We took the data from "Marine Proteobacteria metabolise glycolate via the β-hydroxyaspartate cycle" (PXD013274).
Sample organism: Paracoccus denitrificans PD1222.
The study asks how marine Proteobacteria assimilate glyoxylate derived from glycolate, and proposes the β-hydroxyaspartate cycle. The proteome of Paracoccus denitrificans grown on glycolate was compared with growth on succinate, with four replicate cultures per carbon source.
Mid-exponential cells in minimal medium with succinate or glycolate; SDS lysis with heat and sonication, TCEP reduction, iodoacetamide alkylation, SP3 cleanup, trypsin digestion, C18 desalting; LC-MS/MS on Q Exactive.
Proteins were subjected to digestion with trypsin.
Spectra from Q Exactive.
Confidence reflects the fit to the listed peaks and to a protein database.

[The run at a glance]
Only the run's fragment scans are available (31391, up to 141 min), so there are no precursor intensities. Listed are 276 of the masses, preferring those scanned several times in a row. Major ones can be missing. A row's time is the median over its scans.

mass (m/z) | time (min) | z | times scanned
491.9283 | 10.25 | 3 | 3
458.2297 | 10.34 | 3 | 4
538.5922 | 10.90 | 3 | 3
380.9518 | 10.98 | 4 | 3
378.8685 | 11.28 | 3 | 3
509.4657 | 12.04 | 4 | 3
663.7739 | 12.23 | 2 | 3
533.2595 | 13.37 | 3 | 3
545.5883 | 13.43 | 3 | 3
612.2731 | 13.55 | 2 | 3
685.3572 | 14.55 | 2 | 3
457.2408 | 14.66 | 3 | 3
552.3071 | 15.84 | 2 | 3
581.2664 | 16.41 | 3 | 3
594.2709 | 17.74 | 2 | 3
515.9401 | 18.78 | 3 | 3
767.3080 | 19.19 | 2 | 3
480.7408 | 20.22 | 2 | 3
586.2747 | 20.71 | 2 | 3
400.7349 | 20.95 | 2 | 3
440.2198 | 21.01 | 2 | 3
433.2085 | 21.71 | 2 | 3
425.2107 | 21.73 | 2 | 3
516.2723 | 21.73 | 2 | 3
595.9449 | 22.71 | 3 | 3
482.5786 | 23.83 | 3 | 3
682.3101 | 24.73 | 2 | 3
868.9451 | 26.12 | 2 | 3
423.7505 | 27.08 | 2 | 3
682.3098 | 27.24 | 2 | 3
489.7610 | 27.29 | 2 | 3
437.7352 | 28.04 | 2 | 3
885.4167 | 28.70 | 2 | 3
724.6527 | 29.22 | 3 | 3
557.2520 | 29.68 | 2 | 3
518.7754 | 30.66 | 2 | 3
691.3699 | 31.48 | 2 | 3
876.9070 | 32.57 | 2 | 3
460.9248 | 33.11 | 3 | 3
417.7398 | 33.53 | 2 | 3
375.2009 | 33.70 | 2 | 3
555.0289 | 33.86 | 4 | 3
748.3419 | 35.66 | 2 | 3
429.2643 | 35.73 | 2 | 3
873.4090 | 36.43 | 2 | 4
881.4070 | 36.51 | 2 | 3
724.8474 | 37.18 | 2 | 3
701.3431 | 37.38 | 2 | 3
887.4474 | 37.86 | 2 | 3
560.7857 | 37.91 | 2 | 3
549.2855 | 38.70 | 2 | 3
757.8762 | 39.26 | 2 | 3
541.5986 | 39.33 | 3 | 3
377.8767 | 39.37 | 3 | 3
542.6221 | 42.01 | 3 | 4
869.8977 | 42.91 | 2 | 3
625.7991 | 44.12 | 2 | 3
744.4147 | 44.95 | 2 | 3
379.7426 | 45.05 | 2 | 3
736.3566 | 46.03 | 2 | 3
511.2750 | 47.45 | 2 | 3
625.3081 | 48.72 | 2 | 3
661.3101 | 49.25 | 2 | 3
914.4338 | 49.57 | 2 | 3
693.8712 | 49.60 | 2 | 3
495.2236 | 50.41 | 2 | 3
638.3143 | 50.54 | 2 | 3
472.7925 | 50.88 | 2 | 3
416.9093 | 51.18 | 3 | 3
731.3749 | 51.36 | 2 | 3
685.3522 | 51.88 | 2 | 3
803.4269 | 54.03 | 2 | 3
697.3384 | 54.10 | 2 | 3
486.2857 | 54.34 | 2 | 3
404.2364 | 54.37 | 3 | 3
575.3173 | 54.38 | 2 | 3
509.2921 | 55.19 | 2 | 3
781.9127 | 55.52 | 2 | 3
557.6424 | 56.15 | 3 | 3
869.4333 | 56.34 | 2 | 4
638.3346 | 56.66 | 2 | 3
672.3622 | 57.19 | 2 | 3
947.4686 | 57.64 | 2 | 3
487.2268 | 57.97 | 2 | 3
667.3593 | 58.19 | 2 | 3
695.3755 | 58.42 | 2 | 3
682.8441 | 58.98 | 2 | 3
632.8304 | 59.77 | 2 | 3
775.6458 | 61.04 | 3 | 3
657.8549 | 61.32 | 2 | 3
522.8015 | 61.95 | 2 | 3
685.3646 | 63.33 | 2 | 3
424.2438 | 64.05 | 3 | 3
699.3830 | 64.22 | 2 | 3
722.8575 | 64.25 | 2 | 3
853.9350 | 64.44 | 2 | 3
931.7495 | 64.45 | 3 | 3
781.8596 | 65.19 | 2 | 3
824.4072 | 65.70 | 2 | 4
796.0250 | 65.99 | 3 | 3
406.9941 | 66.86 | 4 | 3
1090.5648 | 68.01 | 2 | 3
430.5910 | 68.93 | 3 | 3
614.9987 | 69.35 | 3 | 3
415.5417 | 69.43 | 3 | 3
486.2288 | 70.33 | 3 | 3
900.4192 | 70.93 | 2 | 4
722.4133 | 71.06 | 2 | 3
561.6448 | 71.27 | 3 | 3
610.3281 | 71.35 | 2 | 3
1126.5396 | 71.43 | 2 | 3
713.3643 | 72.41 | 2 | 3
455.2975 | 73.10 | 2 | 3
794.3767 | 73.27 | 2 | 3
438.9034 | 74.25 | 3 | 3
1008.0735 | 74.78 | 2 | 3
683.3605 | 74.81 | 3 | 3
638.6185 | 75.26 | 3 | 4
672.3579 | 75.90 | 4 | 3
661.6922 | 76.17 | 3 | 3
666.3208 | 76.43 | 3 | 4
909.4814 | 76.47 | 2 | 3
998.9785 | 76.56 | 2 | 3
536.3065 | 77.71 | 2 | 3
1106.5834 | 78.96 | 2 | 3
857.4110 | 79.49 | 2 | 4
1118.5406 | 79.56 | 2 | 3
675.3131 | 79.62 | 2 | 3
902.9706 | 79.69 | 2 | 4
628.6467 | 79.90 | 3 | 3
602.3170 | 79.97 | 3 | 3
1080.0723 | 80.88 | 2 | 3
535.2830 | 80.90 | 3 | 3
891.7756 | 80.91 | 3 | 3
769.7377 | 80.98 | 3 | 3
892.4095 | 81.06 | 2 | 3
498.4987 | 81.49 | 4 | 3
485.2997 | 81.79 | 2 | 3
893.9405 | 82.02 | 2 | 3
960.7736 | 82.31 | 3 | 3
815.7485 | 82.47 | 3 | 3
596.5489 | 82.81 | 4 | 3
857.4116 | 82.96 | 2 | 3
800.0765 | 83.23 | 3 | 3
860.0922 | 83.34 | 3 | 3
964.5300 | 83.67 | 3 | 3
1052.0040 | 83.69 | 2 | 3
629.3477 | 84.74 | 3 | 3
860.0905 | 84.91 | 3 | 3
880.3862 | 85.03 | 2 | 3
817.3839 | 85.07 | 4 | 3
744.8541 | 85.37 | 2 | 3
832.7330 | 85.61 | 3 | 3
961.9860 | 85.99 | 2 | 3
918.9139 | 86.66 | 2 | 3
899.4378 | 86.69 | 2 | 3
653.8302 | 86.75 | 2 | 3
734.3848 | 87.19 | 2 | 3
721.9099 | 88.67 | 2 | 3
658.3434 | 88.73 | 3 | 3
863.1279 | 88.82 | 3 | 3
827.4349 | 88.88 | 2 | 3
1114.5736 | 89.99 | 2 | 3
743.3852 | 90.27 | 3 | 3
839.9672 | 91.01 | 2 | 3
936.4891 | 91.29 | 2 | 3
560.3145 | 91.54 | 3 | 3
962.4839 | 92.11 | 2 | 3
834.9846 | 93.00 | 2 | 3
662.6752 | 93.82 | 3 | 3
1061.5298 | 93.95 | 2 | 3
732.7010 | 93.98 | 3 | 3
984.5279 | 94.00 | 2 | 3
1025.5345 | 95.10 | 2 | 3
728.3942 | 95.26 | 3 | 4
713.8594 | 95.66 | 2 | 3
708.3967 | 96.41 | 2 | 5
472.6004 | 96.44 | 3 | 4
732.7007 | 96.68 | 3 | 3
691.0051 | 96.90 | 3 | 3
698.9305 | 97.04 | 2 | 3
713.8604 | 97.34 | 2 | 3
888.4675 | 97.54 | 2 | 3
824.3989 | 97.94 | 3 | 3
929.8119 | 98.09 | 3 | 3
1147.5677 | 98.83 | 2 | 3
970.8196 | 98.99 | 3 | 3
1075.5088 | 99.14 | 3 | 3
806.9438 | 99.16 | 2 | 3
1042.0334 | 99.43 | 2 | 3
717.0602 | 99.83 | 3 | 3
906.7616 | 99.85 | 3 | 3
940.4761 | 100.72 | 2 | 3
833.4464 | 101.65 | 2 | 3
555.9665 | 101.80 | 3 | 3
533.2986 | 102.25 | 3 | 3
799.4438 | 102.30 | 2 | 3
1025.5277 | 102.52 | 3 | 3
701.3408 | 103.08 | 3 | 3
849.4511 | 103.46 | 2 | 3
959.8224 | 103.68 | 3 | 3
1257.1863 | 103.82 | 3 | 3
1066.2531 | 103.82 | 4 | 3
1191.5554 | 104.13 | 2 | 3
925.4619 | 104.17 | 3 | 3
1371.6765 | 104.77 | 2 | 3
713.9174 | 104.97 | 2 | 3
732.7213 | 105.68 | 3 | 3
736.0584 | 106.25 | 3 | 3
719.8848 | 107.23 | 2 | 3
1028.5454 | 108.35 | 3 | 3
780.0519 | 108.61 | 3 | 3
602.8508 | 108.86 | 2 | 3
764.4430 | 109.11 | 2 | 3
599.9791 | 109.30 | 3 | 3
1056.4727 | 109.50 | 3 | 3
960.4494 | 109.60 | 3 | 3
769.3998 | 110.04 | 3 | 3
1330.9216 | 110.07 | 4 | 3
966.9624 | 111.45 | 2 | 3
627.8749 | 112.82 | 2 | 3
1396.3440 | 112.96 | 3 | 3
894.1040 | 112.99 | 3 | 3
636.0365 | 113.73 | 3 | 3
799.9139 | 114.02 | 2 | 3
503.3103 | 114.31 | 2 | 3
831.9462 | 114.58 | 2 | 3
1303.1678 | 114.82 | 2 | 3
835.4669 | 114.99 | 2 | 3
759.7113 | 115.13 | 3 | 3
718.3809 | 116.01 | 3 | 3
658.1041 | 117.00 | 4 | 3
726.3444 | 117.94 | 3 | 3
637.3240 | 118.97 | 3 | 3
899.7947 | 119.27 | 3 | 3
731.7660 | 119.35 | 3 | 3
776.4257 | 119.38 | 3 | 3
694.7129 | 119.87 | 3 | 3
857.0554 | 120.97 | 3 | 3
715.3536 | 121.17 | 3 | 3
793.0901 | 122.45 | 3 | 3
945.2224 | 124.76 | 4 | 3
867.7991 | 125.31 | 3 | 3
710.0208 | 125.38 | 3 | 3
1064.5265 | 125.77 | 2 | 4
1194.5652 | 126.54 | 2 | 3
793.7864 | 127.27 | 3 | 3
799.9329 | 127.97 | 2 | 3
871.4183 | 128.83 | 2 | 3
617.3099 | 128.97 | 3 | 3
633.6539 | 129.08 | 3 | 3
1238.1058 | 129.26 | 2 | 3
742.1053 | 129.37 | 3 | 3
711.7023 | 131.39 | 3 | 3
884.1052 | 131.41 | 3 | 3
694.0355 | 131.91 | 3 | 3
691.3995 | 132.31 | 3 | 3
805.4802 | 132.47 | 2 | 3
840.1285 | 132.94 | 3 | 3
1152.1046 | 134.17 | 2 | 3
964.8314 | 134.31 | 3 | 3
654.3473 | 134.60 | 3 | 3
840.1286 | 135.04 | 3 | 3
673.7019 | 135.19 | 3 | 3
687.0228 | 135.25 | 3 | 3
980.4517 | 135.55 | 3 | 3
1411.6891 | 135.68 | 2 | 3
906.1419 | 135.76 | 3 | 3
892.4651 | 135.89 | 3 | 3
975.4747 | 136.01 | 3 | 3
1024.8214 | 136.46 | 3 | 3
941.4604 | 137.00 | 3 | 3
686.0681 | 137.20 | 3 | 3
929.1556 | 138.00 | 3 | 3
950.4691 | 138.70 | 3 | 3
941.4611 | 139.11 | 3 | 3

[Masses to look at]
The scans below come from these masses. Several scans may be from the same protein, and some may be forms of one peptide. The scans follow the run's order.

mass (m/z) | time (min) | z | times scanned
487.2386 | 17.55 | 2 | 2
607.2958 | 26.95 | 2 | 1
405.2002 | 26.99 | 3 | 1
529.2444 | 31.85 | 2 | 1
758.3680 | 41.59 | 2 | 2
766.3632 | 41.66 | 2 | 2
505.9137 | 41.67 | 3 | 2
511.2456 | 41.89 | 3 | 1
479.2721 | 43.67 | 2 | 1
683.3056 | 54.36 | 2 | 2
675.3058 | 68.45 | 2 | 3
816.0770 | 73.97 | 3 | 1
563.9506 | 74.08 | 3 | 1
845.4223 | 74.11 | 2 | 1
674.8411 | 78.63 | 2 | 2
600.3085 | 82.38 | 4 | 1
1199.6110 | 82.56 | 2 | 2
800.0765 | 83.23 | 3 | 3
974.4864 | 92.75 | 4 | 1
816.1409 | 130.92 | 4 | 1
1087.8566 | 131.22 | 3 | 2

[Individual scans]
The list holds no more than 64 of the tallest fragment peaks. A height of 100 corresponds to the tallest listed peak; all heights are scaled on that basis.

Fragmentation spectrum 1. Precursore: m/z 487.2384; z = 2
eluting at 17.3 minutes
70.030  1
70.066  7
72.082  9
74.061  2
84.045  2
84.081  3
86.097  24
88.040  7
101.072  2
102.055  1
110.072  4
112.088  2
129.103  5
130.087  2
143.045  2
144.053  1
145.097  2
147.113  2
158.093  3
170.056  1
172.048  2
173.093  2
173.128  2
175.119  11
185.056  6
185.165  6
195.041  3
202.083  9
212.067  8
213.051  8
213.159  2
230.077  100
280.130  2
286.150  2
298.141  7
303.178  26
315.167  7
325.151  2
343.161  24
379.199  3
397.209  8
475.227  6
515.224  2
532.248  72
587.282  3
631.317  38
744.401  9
Peak identities:
* 175.119 = y1+
* 303.178 = y3+
* 475.227 = y5+
* 532.248 = y6+
* 631.317 = y7+
* 744.401 = y8+
* 230.077 = b2+
* 343.161 = b3+
* 158.093 = y1-NH3+
* 286.150 = y3-NH3+
* 515.224 = y6-NH3+
* 212.067 = b2-H2O+
* 213.051 = b2-NH3+
* 325.151 = b3-H2O+
* 88.040 = a1+
* 202.083 = a2+
* 315.167 = a3+
* 185.165 = internal LV-CO
* 213.159 = internal LV
* 72.082 = V immonium
* 86.097 = L/I immonium
* 112.088 = R-NH3 immonium
Candidate: DNLVGGDGAR
Reliability: 99%

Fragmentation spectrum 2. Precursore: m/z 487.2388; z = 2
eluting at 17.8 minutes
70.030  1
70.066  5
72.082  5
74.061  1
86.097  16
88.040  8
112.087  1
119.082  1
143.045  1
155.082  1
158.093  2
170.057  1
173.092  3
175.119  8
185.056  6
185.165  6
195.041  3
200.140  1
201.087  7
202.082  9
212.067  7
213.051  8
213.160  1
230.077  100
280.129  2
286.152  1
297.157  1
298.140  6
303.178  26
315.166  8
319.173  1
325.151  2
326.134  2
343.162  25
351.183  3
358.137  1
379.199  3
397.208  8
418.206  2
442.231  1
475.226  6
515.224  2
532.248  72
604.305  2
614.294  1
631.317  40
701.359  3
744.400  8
The same precursor as scan 1. The peaks in common include scan 1's b2+, b3+, y1+, y3+, y5+, y6+, y7+ and y8+.
Peak identities:
* 175.119 = y1+
* 303.178 = y3+
* 418.206 = y4+
* 475.226 = y5+
* 532.248 = y6+
* 631.317 = y7+
* 744.400 = y8+
* 230.077 = b2+
* 343.162 = b3+
* 442.231 = b4+
* 158.093 = y1-NH3+
* 286.152 = y3-NH3+
* 515.224 = y6-NH3+
* 614.294 = y7-NH3+
* 212.067 = b2-H2O+
* 213.051 = b2-NH3+
* 325.151 = b3-H2O+
* 326.134 = b3-NH3+
* 88.040 = a1+
* 202.082 = a2+
* 315.166 = a3+
* 185.165 = internal LV-CO
* 213.160 = internal LV
* 72.082 = V immonium
* 86.097 = L/I immonium
* 112.087 = R-NH3 immonium
Candidate: DNLVGGDGAR
Reliability: 99%

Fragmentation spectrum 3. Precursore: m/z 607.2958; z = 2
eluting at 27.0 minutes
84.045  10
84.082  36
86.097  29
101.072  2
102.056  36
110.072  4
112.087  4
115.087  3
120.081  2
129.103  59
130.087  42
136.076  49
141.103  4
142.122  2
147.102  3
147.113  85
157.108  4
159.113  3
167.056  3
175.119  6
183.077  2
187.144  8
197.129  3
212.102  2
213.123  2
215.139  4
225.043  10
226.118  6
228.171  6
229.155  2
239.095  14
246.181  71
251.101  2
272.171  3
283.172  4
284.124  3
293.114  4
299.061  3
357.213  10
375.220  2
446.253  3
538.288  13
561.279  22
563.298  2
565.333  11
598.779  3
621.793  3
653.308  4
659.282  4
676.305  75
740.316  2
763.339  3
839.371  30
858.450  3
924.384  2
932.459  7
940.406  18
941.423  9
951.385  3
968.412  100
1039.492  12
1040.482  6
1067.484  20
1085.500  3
Peak identities:
* 147.113 = y1+
* 246.181 = y2+
* 538.288 = y4+
* 446.253 = b4+
* 561.279 = b5+
* 676.305 = b6+
* 839.371 = b7+
* 968.412 = b8+
* 1067.484 = b9+
* 129.103 = y1-H2O+
* 130.087 = y1-NH3+
* 228.171 = y2-H2O+
* 229.155 = y2-NH3+
* 357.213 = y3-H2O+
* 659.282 = b6-NH3+
* 951.385 = b8-NH3+
* 1039.492 = a9+
* 598.779 = precursor-NH3++
* 293.114 = internal YE
* 84.045 = E-H2O immonium
* 84.082 = K-NH3 immonium
* 102.056 = E immonium
* 112.087 = R-NH3 immonium
* 120.081 = F immonium
* 136.076 = Y immonium
Candidate: RFAADDYEVK
Reliability: 99%

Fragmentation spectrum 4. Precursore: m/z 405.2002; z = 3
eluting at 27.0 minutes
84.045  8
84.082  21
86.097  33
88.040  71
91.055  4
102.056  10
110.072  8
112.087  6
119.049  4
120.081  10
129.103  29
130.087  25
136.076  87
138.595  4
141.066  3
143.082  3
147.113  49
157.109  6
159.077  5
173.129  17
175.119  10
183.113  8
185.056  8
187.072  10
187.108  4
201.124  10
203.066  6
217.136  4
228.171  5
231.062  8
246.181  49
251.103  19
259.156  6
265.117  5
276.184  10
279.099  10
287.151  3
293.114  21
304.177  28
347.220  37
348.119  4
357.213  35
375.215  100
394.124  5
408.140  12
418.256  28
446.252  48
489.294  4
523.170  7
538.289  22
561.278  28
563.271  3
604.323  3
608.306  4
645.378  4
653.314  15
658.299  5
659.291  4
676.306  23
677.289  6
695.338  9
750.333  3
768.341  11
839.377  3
The same neutral mass as scan 3, at another charge and at about the same time. Recurring here: scan 3's b4+, b5+, b6+, b7+, y1+, y2+ and y4+.
Peak identities:
* 147.113 = y1+
* 246.181 = y2+
* 538.289 = y4+
* 653.314 = y5+
* 768.341 = y6+
* 304.177 = b2+
* 375.215 = b3+
* 446.252 = b4+
* 561.278 = b5+
* 676.306 = b6+
* 839.377 = b7+
* 129.103 = y1-H2O+
* 130.087 = y1-NH3+
* 228.171 = y2-H2O+
* 357.213 = y3-H2O+
* 750.333 = y6-H2O+
* 287.151 = b2-NH3+
* 658.299 = b6-H2O+
* 276.184 = a2+
* 347.220 = a3+
* 418.256 = a4+
* 143.082 = internal AA
* 159.077 = internal AD-CO
* 187.072 = internal AD
* 203.066 = internal DD-CO
* 231.062 = internal DD
* 251.103 = internal DY-CO
* 265.117 = internal YE-CO
* 279.099 = internal DY
* 293.114 = internal YE
* 394.124 = internal DDY
* 408.140 = internal DYE
* 523.170 = internal DDYE
* 84.045 = E-H2O immonium
* 84.082 = K-NH3 immonium
* 88.040 = D immonium
* 102.056 = E immonium
* 112.087 = R-NH3 immonium
* 120.081 = F immonium
* 136.076 = Y immonium
Candidate: RFAADDYEVK
Reliability: 99%

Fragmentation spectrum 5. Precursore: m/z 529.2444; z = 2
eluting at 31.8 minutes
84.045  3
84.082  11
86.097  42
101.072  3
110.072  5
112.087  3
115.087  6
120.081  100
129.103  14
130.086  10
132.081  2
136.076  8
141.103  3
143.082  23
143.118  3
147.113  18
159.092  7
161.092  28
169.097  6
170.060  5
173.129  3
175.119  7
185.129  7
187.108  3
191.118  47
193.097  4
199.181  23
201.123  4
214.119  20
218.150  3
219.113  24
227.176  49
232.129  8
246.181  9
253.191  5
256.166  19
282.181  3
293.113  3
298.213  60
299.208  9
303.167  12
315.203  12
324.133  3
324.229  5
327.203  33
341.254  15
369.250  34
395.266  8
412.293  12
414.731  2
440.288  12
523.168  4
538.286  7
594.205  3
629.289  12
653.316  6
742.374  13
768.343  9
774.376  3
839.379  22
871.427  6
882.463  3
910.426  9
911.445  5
Compared with scan 3, the neutral mass is about 156.10 Da lighter. Recurring here: scan 3's y1+, y2+ and y4+.
Peak identities:
* 147.113 = y1+
* 246.181 = y2+
* 538.286 = y4+
* 653.316 = y5+
* 768.343 = y6+
* 839.379 = y7+
* 219.113 = b2+
* 129.103 = y1-H2O+
* 130.086 = y1-NH3+
* 191.118 = a2+
* 523.168 = internal DDYE
* 84.045 = E-H2O immonium
* 84.082 = K-NH3 immonium
* 120.081 = F immonium
* 136.076 = Y immonium
Candidate: FAADDYEVK
Reliability: 99%

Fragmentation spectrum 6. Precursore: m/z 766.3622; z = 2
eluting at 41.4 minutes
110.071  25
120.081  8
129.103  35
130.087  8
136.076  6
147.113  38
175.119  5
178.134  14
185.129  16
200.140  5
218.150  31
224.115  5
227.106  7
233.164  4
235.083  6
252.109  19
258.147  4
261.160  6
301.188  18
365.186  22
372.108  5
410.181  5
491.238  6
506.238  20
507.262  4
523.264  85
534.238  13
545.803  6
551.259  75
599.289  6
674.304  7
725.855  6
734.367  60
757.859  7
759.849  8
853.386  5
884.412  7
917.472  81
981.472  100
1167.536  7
Peak identities:
* 147.113 = y1+
* 218.150 = y2+
* 365.186 = y3+
* 884.412 = y8+
* 981.472 = y9+
* 491.238 = y9++
* 674.304 = y12++
* 185.129 = b2+
* 551.259 = b5+
* 1167.536 = b11+
* 129.103 = y1-H2O+
* 130.087 = y1-NH3+
* 200.140 = y2-H2O+
* 301.188 = y3-CH4SO+
* 917.472 = y9-CH4SO+
* 534.238 = b5-NH3+
* 523.264 = a5+
* 734.367 = precursor-CH4SO++
* 757.859 = precursor-NH3++
* 224.115 = internal NH-CO
* 252.109 = internal NH
* 110.071 = H immonium
* 120.081 = F immonium
Candidate: LADNHPGFESVM(ox)AK
Reliability: 90%

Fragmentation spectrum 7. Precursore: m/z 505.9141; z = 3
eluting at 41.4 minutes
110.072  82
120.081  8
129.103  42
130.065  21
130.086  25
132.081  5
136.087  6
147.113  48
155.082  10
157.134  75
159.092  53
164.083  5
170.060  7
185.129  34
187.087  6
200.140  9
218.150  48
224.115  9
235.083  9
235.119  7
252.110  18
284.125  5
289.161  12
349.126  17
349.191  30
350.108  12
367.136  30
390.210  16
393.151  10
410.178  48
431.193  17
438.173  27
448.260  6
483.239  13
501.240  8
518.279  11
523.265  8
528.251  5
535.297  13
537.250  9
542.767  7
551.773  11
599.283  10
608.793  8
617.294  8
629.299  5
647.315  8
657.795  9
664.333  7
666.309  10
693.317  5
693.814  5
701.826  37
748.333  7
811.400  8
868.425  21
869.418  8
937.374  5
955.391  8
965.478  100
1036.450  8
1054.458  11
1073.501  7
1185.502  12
Compared with scan 6, the neutral mass is about 15.99 Da lighter. The peaks in common include that scan's b2+, y1+ and y2+. Shifted by that mass, divided by the ion's charge: scan 6's y3+ to 349.191, y8+ to 868.425, y9+ to 965.478, y9++ to 483.239, y12++ to 666.309.
Peak identities:
* 147.113 = y1+
* 218.150 = y2+
* 349.191 = y3+
* 448.260 = y4+
* 535.297 = y5+
* 664.333 = y6+
* 811.400 = y7+
* 868.425 = y8+
* 965.478 = y9+
* 483.239 = y9++
* 551.773 = y10++
* 608.793 = y11++
* 666.309 = y12++
* 701.826 = y13++
* 185.129 = b2+
* 129.103 = y1-H2O+
* 130.086 = y1-NH3+
* 200.140 = y2-H2O+
* 542.767 = y10-H2O++
* 657.795 = y12-NH3++
* 693.317 = y13-NH3++
* 157.134 = a2+
* 155.082 = internal PG
* 224.115 = internal NH-CO
* 235.119 = internal HP
* 252.110 = internal NH
* 367.136 = internal DNH
* 431.193 = internal PGFE
* 438.173 = internal ADNH
* 617.294 = internal PGFESV
* 110.072 = H immonium
* 120.081 = F immonium
* 693.814 = y13-NH3++ isotope
Candidate: LADNHPGFESVMAK
Reliability: 99%
Probable co-eluting peptide: EAHLHTTGPEIWEQTGGR, charge 4, m/z 505.50; its peaks: y3+ 289.161, y4+ 390.210, y6+ 647.315, b10+ 1073.501

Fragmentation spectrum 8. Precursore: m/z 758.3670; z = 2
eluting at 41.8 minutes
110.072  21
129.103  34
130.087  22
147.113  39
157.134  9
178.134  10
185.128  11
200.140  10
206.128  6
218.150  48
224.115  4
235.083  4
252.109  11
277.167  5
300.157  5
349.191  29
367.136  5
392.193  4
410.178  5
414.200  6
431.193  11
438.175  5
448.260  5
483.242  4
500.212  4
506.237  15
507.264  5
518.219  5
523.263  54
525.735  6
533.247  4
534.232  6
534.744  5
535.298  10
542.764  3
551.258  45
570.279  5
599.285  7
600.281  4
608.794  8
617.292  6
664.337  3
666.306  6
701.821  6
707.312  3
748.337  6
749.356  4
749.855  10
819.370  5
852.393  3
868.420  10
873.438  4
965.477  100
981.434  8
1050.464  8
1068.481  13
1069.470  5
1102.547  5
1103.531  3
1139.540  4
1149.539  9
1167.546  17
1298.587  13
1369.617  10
Same neutral mass as scan 7, in a different charge state and at about the same time. Recurring here: scan 7's y5+, y6+, y8+, y9+, y9++, y11++, y12++ and y13++.
Peak identities:
* 147.113 = y1+
* 218.150 = y2+
* 349.191 = y3+
* 448.260 = y4+
* 535.298 = y5+
* 664.337 = y6+
* 868.420 = y8+
* 965.477 = y9+
* 483.242 = y9++
* 1102.547 = y10+
* 608.794 = y11++
* 666.306 = y12++
* 701.821 = y13++
* 185.128 = b2+
* 300.157 = b3+
* 414.200 = b4+
* 551.258 = b5+
* 852.393 = b8+
* 981.434 = b9+
* 1068.481 = b10+
* 534.744 = b10++
* 1167.546 = b11+
* 1298.587 = b12+
* 1369.617 = b13+
* 129.103 = y1-H2O+
* 130.087 = y1-NH3+
* 200.140 = y2-H2O+
* 542.764 = y10-H2O++
* 600.281 = y11-NH3++
* 533.247 = b5-H2O+
* 534.232 = b5-NH3+
* 1050.464 = b10-H2O+
* 525.735 = b10-H2O++
* 1149.539 = b11-H2O+
* 157.134 = a2+
* 523.263 = a5+
* 749.356 = precursor-H2O++
* 749.855 = precursor-NH3++
* 224.115 = internal NH-CO
* 252.109 = internal NH
* 367.136 = internal DNH
* 431.193 = internal PGFE
* 438.175 = internal ADNH
* 617.292 = internal PGFESV
* 110.072 = H immonium
Candidate: LADNHPGFESVMAK
Reliability: 99%

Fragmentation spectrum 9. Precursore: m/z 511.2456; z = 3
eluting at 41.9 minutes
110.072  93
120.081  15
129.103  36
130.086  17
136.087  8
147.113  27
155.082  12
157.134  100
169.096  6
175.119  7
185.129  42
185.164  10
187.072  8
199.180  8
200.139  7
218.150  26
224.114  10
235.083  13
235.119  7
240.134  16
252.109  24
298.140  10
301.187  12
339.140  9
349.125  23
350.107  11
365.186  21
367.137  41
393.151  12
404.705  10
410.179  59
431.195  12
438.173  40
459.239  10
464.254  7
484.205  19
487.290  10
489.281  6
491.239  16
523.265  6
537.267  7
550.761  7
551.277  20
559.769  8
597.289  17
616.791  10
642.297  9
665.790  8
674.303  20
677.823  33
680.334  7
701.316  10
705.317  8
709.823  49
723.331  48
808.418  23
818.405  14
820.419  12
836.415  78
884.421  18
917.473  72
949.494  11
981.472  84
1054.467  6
Same neutral mass as scan 6, at another charge and at about the same time. Recurring here: that scan's b2+, y1+, y2+, y3+, y8+, y9+, y9++ and y12++.
Peak identities:
* 147.113 = y1+
* 218.150 = y2+
* 365.186 = y3+
* 464.254 = y4+
* 680.334 = y6+
* 884.421 = y8+
* 981.472 = y9+
* 491.239 = y9++
* 559.769 = y10++
* 616.791 = y11++
* 674.303 = y12++
* 709.823 = y13++
* 185.129 = b2+
* 129.103 = y1-H2O+
* 130.086 = y1-NH3+
* 200.139 = y2-H2O+
* 301.187 = y3-CH4SO+
* 487.290 = y5-CH4SO+
* 820.419 = y8-CH4SO+
* 917.473 = y9-CH4SO+
* 459.239 = y9-CH4SO++
* 550.761 = y10-H2O++
* 665.790 = y12-NH3++
* 677.823 = y13-CH4SO++
* 701.316 = y13-NH3++
* 157.134 = a2+
* 155.082 = internal PG
* 187.072 = internal AD
* 224.114 = internal NH-CO
* 235.119 = internal HP
* 252.109 = internal NH
* 367.137 = internal DNH
* 431.195 = internal PGFE
* 438.173 = internal ADNH
* 110.072 = H immonium
* 120.081 = F immonium
Candidate: LADNHPGFESVM(ox)AK
Reliability: 99%

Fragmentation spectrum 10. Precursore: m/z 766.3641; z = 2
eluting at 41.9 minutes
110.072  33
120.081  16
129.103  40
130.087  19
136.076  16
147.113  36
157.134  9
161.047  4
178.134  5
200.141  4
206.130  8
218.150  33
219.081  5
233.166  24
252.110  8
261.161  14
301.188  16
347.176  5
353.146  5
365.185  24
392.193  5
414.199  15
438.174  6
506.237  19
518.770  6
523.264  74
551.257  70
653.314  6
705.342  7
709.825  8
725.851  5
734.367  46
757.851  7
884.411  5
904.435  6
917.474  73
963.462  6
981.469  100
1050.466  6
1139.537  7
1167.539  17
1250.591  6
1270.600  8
Same neutral mass as scan 9, at another charge and at about the same time. Recurring here: that scan's y1+, y2+, y3+, y8+, y9+ and y13++.
Peak identities:
* 147.113 = y1+
* 218.150 = y2+
* 365.185 = y3+
* 884.411 = y8+
* 981.469 = y9+
* 709.825 = y13++
* 414.199 = b4+
* 551.257 = b5+
* 1167.539 = b11+
* 129.103 = y1-H2O+
* 130.087 = y1-NH3+
* 200.141 = y2-H2O+
* 301.188 = y3-CH4SO+
* 347.176 = y3-H2O+
* 917.474 = y9-CH4SO+
* 963.462 = y9-H2O+
* 1050.466 = b10-H2O+
* 157.134 = a2+
* 523.264 = a5+
* 734.367 = precursor-CH4SO++
* 757.851 = precursor-NH3++
* 219.081 = internal M(ox)A
* 252.110 = internal NH
* 438.174 = internal ADNH
* 110.072 = H immonium
* 120.081 = F immonium
Candidate: LADNHPGFESVM(ox)AK
Reliability: 99%

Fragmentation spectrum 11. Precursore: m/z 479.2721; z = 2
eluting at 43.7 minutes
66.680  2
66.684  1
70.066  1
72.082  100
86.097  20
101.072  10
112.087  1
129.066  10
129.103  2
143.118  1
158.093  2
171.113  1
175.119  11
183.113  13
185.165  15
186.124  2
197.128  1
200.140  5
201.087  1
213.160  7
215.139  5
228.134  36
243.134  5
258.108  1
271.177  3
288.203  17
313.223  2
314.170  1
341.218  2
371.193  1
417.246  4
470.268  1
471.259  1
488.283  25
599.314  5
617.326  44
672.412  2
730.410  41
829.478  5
Peak identities:
* 175.119 = y1+
* 288.203 = y2+
* 417.246 = y3+
* 488.283 = y4+
* 617.326 = y5+
* 730.410 = y6+
* 829.478 = y7+
* 129.066 = b2+
* 228.134 = b3+
* 341.218 = b4+
* 158.093 = y1-NH3+
* 271.177 = y2-NH3+
* 471.259 = y4-NH3+
* 599.314 = y5-H2O+
* 101.072 = a2+
* 200.140 = a3+
* 313.223 = a4+
* 143.118 = internal AV-CO
* 171.113 = internal AV
* 185.165 = internal VL-CO
* 201.087 = internal EA
* 213.160 = internal VL
* 215.139 = internal LE-CO
* 243.134 = internal LE
* 314.170 = internal LEA
* 72.082 = V immonium
* 86.097 = L/I immonium
* 112.087 = R-NH3 immonium
Candidate: GAVLEAELR
Reliability: 99%

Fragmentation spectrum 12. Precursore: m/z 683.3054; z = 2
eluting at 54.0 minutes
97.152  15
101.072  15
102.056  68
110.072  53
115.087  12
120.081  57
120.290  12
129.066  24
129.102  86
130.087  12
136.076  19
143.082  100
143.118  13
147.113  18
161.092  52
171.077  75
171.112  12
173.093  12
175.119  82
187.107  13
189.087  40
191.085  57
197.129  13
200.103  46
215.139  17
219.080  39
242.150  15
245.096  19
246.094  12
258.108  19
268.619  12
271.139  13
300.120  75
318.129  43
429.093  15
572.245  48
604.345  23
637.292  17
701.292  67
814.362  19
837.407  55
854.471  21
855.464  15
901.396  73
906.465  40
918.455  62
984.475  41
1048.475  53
Peak identities:
* 175.119 = y1+
* 572.245 = y4+
* 701.292 = y5+
* 1048.475 = y8+
* 189.087 = b2+
* 318.129 = b3+
* 637.292 = y5-CH4SO+
* 837.407 = y7-CH4SO+
* 984.475 = y8-CH4SO+
* 171.077 = b2-H2O+
* 300.120 = b3-H2O+
* 161.092 = a2+
* 102.056 = E immonium
* 120.081 = F immonium
* 136.076 = Y immonium
Candidate: TSEFSIESM(ox)YR
Reliability: 99%

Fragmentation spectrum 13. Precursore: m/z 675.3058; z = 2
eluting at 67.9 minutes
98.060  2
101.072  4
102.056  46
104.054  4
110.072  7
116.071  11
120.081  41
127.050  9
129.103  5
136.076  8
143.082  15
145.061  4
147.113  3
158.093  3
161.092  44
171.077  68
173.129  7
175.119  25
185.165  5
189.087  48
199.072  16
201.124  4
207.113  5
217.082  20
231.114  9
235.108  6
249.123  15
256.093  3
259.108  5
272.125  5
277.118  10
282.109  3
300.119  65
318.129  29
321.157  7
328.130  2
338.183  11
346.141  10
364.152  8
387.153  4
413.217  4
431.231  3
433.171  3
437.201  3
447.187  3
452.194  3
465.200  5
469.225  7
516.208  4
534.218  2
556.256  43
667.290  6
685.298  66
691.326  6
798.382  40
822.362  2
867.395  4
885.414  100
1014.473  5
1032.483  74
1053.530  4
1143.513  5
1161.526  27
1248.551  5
Relative to scan 12, this peptide measures about 16.00 Da lighter. The peaks in common include that scan's b2+, b3+ and y1+. Moved by the same mass: scan 12's y4+ to 556.256, y5+ to 685.298, y8+ to 1032.483.
Peak identities:
* 175.119 = y1+
* 338.183 = y2+
* 469.225 = y3+
* 556.256 = y4+
* 685.298 = y5+
* 798.382 = y6+
* 885.414 = y7+
* 1032.483 = y8+
* 1161.526 = y9+
* 1248.551 = y10+
* 189.087 = b2+
* 318.129 = b3+
* 465.200 = b4+
* 158.093 = y1-NH3+
* 321.157 = y2-NH3+
* 452.194 = y3-NH3+
* 667.290 = y5-H2O+
* 1014.473 = y8-H2O+
* 1143.513 = y9-H2O+
* 171.077 = b2-H2O+
* 300.119 = b3-H2O+
* 447.187 = b4-H2O+
* 534.218 = b5-H2O+
* 161.092 = a2+
* 437.201 = a4+
* 173.129 = internal SI-CO
* 199.072 = internal SE-H2O
* 201.124 = internal SI
* 207.113 = internal FS-CO
* 217.082 = internal SE
* 235.108 = internal FS
* 249.123 = internal EF-CO
* 259.108 = internal EF-H2O
* 277.118 = internal EF
* 346.141 = internal SEF-H2O
* 364.152 = internal SEF
* 102.056 = E immonium
* 104.054 = M immonium
* 120.081 = F immonium
* 136.076 = Y immonium
Candidate: TSEFSIESMYR
Reliability: 99%

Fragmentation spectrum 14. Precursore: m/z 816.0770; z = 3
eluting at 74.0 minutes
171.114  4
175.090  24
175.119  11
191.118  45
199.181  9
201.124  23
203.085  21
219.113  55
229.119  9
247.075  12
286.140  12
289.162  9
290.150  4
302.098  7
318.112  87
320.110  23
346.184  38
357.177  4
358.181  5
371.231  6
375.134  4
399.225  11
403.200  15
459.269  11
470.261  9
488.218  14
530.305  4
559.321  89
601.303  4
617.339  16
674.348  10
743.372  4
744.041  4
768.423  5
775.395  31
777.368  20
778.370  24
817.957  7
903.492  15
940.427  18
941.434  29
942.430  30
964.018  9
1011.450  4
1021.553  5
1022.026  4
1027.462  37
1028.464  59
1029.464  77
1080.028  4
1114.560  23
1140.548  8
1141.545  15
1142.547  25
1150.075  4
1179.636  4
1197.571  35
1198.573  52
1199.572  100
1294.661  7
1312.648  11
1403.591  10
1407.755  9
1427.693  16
Peak identities:
* 175.119 = y1+
* 559.321 = y5+
* 674.348 = y6+
* 775.395 = y7+
* 903.492 = y8+
* 1179.636 = y10+
* 1294.661 = y11+
* 1407.755 = y12+
* 768.423 = y13++
* 817.957 = y14++
* 964.018 = y16++
* 1114.560 = y19++
* 743.372 = y19+++
* 1150.075 = y20++
* 219.113 = b2+
* 290.150 = b3+
* 191.118 = a2+
* 302.098 = internal ADD
Candidate: FAADDYEVKLDYLKTDPVTSR
Reliability: 99%

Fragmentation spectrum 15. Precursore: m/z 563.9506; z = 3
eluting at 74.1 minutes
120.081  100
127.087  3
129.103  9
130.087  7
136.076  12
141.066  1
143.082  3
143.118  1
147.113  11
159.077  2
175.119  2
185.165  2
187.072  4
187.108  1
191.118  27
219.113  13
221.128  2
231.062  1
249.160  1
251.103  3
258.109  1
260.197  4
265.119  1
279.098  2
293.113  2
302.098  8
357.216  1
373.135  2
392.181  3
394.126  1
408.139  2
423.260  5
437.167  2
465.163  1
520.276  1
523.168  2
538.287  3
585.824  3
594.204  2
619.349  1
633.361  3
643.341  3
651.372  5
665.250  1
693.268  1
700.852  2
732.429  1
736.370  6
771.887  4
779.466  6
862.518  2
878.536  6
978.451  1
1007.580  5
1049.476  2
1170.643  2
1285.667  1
Against scan 5, the neutral mass is about 632.36 Da heavier. The peaks in common include that scan's b2+ and y1+. Shifted by that mass: that scan's y2+ to 878.536 (y7+ here), y4+ to 1170.643 (y9+ here), y5+ to 1285.667 (y10+ here).
Peak identities:
* 147.113 = y1+
* 260.197 = y2+
* 423.260 = y3+
* 538.287 = y4+
* 651.372 = y5+
* 779.466 = y6+
* 878.536 = y7+
* 1007.580 = y8+
* 1170.643 = y9+
* 585.824 = y9++
* 1285.667 = y10+
* 643.341 = y10++
* 700.852 = y11++
* 736.370 = y12++
* 771.887 = y13++
* 219.113 = b2+
* 129.103 = y1-H2O+
* 130.087 = y1-NH3+
* 520.276 = y4-H2O+
* 633.361 = y5-H2O+
* 191.118 = a2+
* 143.082 = internal AA
* 159.077 = internal AD-CO
* 187.072 = internal AD
* 231.062 = internal DD
* 251.103 = internal DY-CO
* 258.109 = internal AAD
* 265.119 = internal YE-CO
* 279.098 = internal DY
* 293.113 = internal YE
* 302.098 = internal ADD
* 357.216 = internal EVK
* 373.135 = internal AADD
* 392.181 = internal YEV
* 394.126 = internal DDY
* 408.139 = internal DYE
* 465.163 = internal ADDY
* 523.168 = internal DDYE
* 120.081 = F immonium
* 136.076 = Y immonium
Candidate: FAADDYEVKLDYLK
Reliability: 99%

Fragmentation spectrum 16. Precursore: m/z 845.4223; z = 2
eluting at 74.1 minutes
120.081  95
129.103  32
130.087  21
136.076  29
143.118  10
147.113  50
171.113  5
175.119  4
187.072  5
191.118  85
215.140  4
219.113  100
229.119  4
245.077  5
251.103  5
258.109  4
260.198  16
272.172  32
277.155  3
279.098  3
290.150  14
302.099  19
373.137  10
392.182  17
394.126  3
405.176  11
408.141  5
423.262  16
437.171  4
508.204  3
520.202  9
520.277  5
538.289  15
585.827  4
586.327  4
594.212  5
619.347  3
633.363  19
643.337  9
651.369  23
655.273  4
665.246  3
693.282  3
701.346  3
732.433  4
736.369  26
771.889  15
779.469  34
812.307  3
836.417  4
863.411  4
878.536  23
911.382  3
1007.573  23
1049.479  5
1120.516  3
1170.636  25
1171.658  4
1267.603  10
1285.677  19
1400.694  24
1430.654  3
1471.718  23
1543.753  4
The same neutral mass as scan 15, in a different charge state and at about the same time. Shared peaks include scan 15's y7+, y8+, y9+, y9++, y10+, y10++, y12++ and y13++.
Peak identities:
* 147.113 = y1+
* 260.198 = y2+
* 423.262 = y3+
* 538.289 = y4+
* 651.369 = y5+
* 779.469 = y6+
* 878.536 = y7+
* 1007.573 = y8+
* 1170.636 = y9+
* 585.827 = y9++
* 1285.677 = y10+
* 643.337 = y10++
* 1400.694 = y11+
* 1471.718 = y12+
* 736.369 = y12++
* 771.889 = y13++
* 219.113 = b2+
* 290.150 = b3+
* 405.176 = b4+
* 520.202 = b5+
* 812.307 = b7+
* 911.382 = b8+
* 1267.603 = b11+
* 1430.654 = b12+
* 1543.753 = b13+
* 129.103 = y1-H2O+
* 130.087 = y1-NH3+
* 520.277 = y4-H2O+
* 633.363 = y5-H2O+
* 665.246 = b6-H2O+
* 191.118 = a2+
* 836.417 = precursor-H2O++
* 187.072 = internal AD
* 229.119 = internal EV
* 251.103 = internal DY-CO
* 258.109 = internal AAD
* 277.155 = internal YL
* 279.098 = internal DY
* 302.099 = internal ADD
* 373.137 = internal AADD
* 392.182 = internal YEV
* 394.126 = internal DDY
* 408.141 = internal DYE
* 120.081 = F immonium
* 136.076 = Y immonium
* 586.327 = y9++ isotope
Candidate: FAADDYEVKLDYLK
Reliability: 99%

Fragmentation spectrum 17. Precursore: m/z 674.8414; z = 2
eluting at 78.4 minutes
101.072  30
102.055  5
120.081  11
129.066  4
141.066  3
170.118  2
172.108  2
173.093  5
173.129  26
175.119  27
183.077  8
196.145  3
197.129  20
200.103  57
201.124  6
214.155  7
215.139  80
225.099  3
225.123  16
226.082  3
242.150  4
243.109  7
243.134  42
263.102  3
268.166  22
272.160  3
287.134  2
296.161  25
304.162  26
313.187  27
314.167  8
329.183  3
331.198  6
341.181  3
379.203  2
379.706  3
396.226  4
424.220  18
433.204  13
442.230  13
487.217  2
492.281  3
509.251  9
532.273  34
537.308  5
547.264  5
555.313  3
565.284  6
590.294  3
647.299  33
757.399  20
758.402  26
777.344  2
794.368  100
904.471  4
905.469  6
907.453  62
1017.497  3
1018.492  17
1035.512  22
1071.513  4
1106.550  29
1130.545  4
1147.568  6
Peak identities:
* 175.119 = y1+
* 304.162 = y2+
* 433.204 = y3+
* 532.273 = y4+
* 647.299 = y5+
* 794.368 = y6+
* 907.453 = y7+
* 1035.512 = y8+
* 1106.550 = y9+
* 243.134 = b2+
* 442.230 = b4+
* 555.313 = b5+
* 287.134 = y2-NH3+
* 777.344 = y6-NH3+
* 1017.497 = y8-H2O+
* 1018.492 = y8-NH3+
* 509.251 = y8-H2O++
* 225.123 = b2-H2O+
* 296.161 = b3-H2O+
* 424.220 = b4-H2O+
* 537.308 = b5-H2O+
* 102.055 = a1+
* 215.139 = a2+
* 172.108 = internal AQ-CO
* 200.103 = internal AQ
* 214.155 = internal QI-CO
* 242.150 = internal QI
* 263.102 = internal FD
* 313.187 = internal LAQ
* 101.072 = Q immonium
* 120.081 = F immonium
Candidate: ELAQIFDVEER
Reliability: 99%

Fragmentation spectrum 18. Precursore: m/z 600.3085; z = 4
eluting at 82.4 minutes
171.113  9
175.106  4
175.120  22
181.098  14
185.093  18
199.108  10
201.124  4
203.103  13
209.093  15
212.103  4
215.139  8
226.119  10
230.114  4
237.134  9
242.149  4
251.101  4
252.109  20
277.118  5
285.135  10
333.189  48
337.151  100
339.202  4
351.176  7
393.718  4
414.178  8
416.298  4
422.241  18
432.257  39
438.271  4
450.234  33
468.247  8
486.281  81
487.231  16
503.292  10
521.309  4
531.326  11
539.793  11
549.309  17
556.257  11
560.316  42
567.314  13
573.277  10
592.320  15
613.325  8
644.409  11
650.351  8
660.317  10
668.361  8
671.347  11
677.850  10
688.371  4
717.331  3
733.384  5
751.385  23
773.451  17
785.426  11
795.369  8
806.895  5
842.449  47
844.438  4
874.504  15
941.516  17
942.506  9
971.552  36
Peak identities:
* 175.120 = y1+
* 333.189 = y3+
* 432.257 = y4+
* 503.292 = y5+
* 560.316 = y6+
* 688.371 = y7+
* 785.426 = y8+
* 842.449 = y9+
* 941.516 = y10+
* 539.793 = y11++
* 613.325 = y12++
* 677.850 = y13++
* 751.385 = y14++
* 468.247 = b4+
* 567.314 = b5+
* 668.361 = b6+
* 671.347 = y7-NH3+
* 806.895 = y15-NH3++
* 209.093 = b2-H2O+
* 337.151 = b3-H2O+
* 450.234 = b4-H2O+
* 549.309 = b5-H2O+
* 650.351 = b6-H2O+
* 199.108 = a2+
* 171.113 = internal AV
* 175.106 = internal TT-CO
* 185.093 = internal TT-H2O
* 201.124 = internal VT
* 203.103 = internal TT
* 212.103 = internal TQ-H2O
* 226.119 = internal PQ
* 230.114 = internal TQ
* 237.134 = internal HV
* 242.149 = internal QL
* 277.118 = internal FE
* 285.135 = internal FH
* 339.202 = internal PQL
* 414.178 = internal EFH
* 438.271 = internal PQLV
Candidate: EPQLVTTQFEFHVGPQGAVGTR
Reliability: 99%

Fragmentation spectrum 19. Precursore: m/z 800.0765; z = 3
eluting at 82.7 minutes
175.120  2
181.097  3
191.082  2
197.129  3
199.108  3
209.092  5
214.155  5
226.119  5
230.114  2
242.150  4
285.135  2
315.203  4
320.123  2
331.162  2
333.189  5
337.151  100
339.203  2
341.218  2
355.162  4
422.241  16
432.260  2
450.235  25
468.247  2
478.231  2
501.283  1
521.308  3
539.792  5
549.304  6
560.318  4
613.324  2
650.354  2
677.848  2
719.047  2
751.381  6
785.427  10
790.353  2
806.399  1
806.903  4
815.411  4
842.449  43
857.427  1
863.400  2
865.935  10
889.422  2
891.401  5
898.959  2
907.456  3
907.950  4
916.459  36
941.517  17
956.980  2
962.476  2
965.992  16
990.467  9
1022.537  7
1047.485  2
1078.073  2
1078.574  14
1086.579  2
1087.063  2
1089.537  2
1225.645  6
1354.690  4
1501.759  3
The same neutral mass as scan 18, at another charge and at about the same time. Recurring here: that scan's y6+, y8+, y9+, y10+, y11++, y12++, y13++ and y14++.
Peak identities:
* 175.120 = y1+
* 333.189 = y3+
* 432.260 = y4+
* 560.318 = y6+
* 785.427 = y8+
* 842.449 = y9+
* 941.517 = y10+
* 1078.574 = y11+
* 539.792 = y11++
* 1225.645 = y12+
* 613.324 = y12++
* 1354.690 = y13+
* 677.848 = y13++
* 1501.759 = y14+
* 751.381 = y14++
* 815.411 = y15++
* 865.935 = y16++
* 916.459 = y17++
* 965.992 = y18++
* 1022.537 = y19++
* 355.162 = b3+
* 468.247 = b4+
* 806.399 = y15-H2O++
* 806.903 = y15-NH3++
* 857.427 = y16-NH3++
* 907.456 = y17-H2O++
* 907.950 = y17-NH3++
* 956.980 = y18-H2O++
* 209.092 = b2-H2O+
* 337.151 = b3-H2O+
* 450.235 = b4-H2O+
* 549.304 = b5-H2O+
* 650.354 = b6-H2O+
* 199.108 = a2+
* 214.155 = internal QL-CO
* 226.119 = internal PQ
* 230.114 = internal TQ
* 242.150 = internal QL
* 285.135 = internal FH
* 331.162 = internal TTQ
* 339.203 = internal PQL
* 341.218 = internal QLV
* 478.231 = internal TTQF
Candidate: EPQLVTTQFEFHVGPQGAVGTR
Reliability: 99%

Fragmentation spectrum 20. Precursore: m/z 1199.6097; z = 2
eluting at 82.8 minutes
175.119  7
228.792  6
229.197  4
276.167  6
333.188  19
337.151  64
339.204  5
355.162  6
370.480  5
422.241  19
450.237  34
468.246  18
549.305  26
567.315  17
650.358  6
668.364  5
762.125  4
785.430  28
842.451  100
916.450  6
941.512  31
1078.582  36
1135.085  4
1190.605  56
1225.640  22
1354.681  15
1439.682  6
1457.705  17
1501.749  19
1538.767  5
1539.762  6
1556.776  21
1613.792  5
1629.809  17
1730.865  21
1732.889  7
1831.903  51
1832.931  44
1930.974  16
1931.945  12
Same neutral mass as scan 18, at another charge and at about the same time. The peaks in common include scan 18's b4+, b5+, b6+, y1+, y3+, y8+, y9+ and y10+.
Peak identities:
* 175.119 = y1+
* 276.167 = y2+
* 333.188 = y3+
* 785.430 = y8+
* 842.451 = y9+
* 941.512 = y10+
* 1078.582 = y11+
* 1225.640 = y12+
* 1354.681 = y13+
* 1501.749 = y14+
* 1629.809 = y15+
* 1730.865 = y16+
* 1831.903 = y17+
* 916.450 = y17++
* 1930.974 = y18+
* 1135.085 = y21++
* 355.162 = b3+
* 468.246 = b4+
* 567.315 = b5+
* 668.364 = b6+
* 1457.705 = b12+
* 1556.776 = b13+
* 1613.792 = b14+
* 337.151 = b3-H2O+
* 450.237 = b4-H2O+
* 549.305 = b5-H2O+
* 650.358 = b6-H2O+
* 1439.682 = b12-H2O+
* 1538.767 = b13-H2O+
* 1539.762 = b13-NH3+
* 1190.605 = precursor-H2O++
* 339.204 = internal PQL
Candidate: EPQLVTTQFEFHVGPQGAVGTR
Reliability: 99%

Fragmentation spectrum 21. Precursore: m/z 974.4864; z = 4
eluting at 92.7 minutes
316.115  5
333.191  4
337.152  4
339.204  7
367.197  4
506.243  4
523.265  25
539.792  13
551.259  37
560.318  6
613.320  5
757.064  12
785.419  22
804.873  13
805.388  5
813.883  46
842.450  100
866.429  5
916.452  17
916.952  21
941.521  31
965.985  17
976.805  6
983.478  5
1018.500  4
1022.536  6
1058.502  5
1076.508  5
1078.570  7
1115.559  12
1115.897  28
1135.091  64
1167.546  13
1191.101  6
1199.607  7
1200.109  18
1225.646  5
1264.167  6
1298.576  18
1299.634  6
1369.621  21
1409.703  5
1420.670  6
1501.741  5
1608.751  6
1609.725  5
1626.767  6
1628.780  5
Against scan 19, the neutral mass is about 1496.71 Da heavier. Shared peaks include that scan's y11+, y11++, y12+, y12++, y14+, y17++, y18++ and y19++.
Peak identities:
* 333.191 = y3+
* 560.318 = y6+
* 785.419 = y8+
* 842.450 = y9+
* 941.521 = y10+
* 1078.570 = y11+
* 539.792 = y11++
* 1225.646 = y12+
* 613.320 = y12++
* 1501.741 = y14+
* 916.452 = y17++
* 965.985 = y18++
* 1022.536 = y19++
* 1135.091 = y21++
* 757.064 = y21+++
* 1199.607 = y22++
* 1115.559 = y31+++
* 551.259 = b5+
* 1167.546 = b11+
* 1298.576 = b12+
* 1369.621 = b13+
* 1626.767 = b15+
* 813.883 = b15++
* 1018.500 = b27+++
* 1191.101 = y22-NH3++
* 1608.751 = b15-H2O+
* 1609.725 = b15-NH3+
* 804.873 = b15-H2O++
* 523.265 = a5+
* 339.204 = internal PQL
* 916.952 = y17++ isotope
* 1115.897 = y31+++ isotope
* 1200.109 = y22++ isotope
Candidate: LADNHPGFESVMAKEPQLVTTQFEFHVGPQGAVGTR
Reliability: 90%

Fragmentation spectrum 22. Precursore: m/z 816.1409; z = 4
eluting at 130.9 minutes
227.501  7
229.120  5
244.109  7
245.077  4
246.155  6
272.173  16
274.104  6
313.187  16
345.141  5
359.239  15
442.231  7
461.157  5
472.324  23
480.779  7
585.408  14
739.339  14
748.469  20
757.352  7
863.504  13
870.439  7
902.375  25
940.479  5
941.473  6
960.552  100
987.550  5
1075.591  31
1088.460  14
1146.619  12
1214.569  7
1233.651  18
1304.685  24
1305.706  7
Peak identities:
* 246.155 = y2+
* 359.239 = y3+
* 472.324 = y4+
* 585.408 = y5+
* 748.469 = y6+
* 863.504 = y7+
* 960.552 = y8+
* 480.779 = y8++
* 1075.591 = y9+
* 1146.619 = y10+
* 1233.651 = y11+
* 1304.685 = y12+
* 313.187 = b3+
* 442.231 = b4+
* 902.375 = b8+
* 1088.460 = b9+
* 229.120 = internal VE
* 244.109 = internal GW
* 245.077 = internal DE
* 274.104 = internal SAD
* 345.141 = internal ASAD
Candidate: NVVESDEEWPSVGWETIASADPDYIIIAR
Reliability: 90%

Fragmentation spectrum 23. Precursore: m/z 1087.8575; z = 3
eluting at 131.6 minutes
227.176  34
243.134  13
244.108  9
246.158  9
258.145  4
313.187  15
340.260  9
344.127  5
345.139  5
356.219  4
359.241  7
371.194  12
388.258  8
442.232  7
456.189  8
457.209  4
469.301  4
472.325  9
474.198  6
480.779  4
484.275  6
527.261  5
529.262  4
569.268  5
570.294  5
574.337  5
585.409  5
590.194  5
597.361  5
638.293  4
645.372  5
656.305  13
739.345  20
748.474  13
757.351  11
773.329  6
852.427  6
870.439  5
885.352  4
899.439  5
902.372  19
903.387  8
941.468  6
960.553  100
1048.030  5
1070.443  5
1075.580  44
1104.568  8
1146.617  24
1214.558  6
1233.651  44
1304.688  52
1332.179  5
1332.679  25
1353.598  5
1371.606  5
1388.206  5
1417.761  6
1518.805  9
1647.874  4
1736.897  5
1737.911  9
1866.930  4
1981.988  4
The same neutral mass as scan 22, at another charge. Recurring here: that scan's y5+, y6+, y8+, y8++, y9+, y10+, y11+ and y12+.
Peak identities:
* 246.158 = y2+
* 359.241 = y3+
* 472.325 = y4+
* 585.409 = y5+
* 748.474 = y6+
* 960.553 = y8+
* 480.779 = y8++
* 1075.580 = y9+
* 1146.617 = y10+
* 1233.651 = y11+
* 1304.688 = y12+
* 1417.761 = y13+
* 1518.805 = y14+
* 1647.874 = y15+
* 313.187 = b3+
* 442.232 = b4+
* 529.262 = b5+
* 773.329 = b7+
* 902.372 = b8+
* 1371.606 = b12+
* 885.352 = b8-NH3+
* 1070.443 = b9-H2O+
* 1353.598 = b12-H2O+
* 227.176 = internal II
* 244.108 = internal GW
* 340.260 = internal III
* 345.139 = internal ASAD
* 474.198 = internal GWET
* 527.261 = internal PSVGW
* 656.305 = internal PSVGWE
Candidate: NVVESDEEWPSVGWETIASADPDYIIIAR
Reliability: 99%

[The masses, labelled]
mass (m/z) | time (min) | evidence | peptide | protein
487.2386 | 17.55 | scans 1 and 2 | DNLVGGDGAR | Periplasmic binding protein (A1B6B9)
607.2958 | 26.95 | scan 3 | RFAADDYEVK | Periplasmic binding protein (A1B6B9)
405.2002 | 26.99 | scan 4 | RFAADDYEVK | Periplasmic binding protein (A1B6B9)
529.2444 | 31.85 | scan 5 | FAADDYEVK | Periplasmic binding protein (A1B6B9)
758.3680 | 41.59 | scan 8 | LADNHPGFESVMAK | Periplasmic binding protein (A1B6B9)
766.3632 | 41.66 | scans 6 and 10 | LADNHPGFESVM(ox)AK | Periplasmic binding protein (A1B6B9)
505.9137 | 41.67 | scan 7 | LADNHPGFESVMAK | Periplasmic binding protein (A1B6B9)
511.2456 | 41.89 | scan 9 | LADNHPGFESVM(ox)AK | Periplasmic binding protein (A1B6B9)
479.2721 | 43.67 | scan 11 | GAVLEAELR | Periplasmic binding protein (A1B6B9)
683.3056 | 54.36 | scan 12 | TSEFSIESM(ox)YR | Periplasmic binding protein (A1B6B9)
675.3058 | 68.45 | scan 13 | TSEFSIESMYR | Periplasmic binding protein (A1B6B9)
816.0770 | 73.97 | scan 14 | FAADDYEVKLDYLKTDPVTSR | Periplasmic binding protein (A1B6B9)
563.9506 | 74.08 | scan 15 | FAADDYEVKLDYLK | Periplasmic binding protein (A1B6B9)
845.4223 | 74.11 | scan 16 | FAADDYEVKLDYLK | Periplasmic binding protein (A1B6B9)
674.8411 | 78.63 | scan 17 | ELAQIFDVEER | Periplasmic binding protein (A1B6B9)
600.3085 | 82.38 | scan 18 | EPQLVTTQFEFHVGPQGAVGTR | Periplasmic binding protein (A1B6B9)
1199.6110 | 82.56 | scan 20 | EPQLVTTQFEFHVGPQGAVGTR | Periplasmic binding protein (A1B6B9)
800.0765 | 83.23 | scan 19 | EPQLVTTQFEFHVGPQGAVGTR | Periplasmic binding protein (A1B6B9)
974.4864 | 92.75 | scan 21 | LADNHPGFESVMAKEPQLVTTQFEFHVGPQGAVGTR | Periplasmic binding protein (A1B6B9)
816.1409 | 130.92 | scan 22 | NVVESDEEWPSVGWETIASADPDYIIIAR | Periplasmic binding protein (A1B6B9)
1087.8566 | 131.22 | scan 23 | NVVESDEEWPSVGWETIASADPDYIIIAR | Periplasmic binding protein (A1B6B9)

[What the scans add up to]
- Scans 1, 2, 3, 4, 5, 6, 7, 8, 9, 10, 11, 12, 13, 14, 15, 16, 17, 18, 19, 20, 21, 22 and 23: 12 peptides of Periplasmic binding protein (Pden_2980, A1B6B9). These scans cover residues 89-124, 145-165, 169-188, 241-269 and 274-295 of its 336 residues.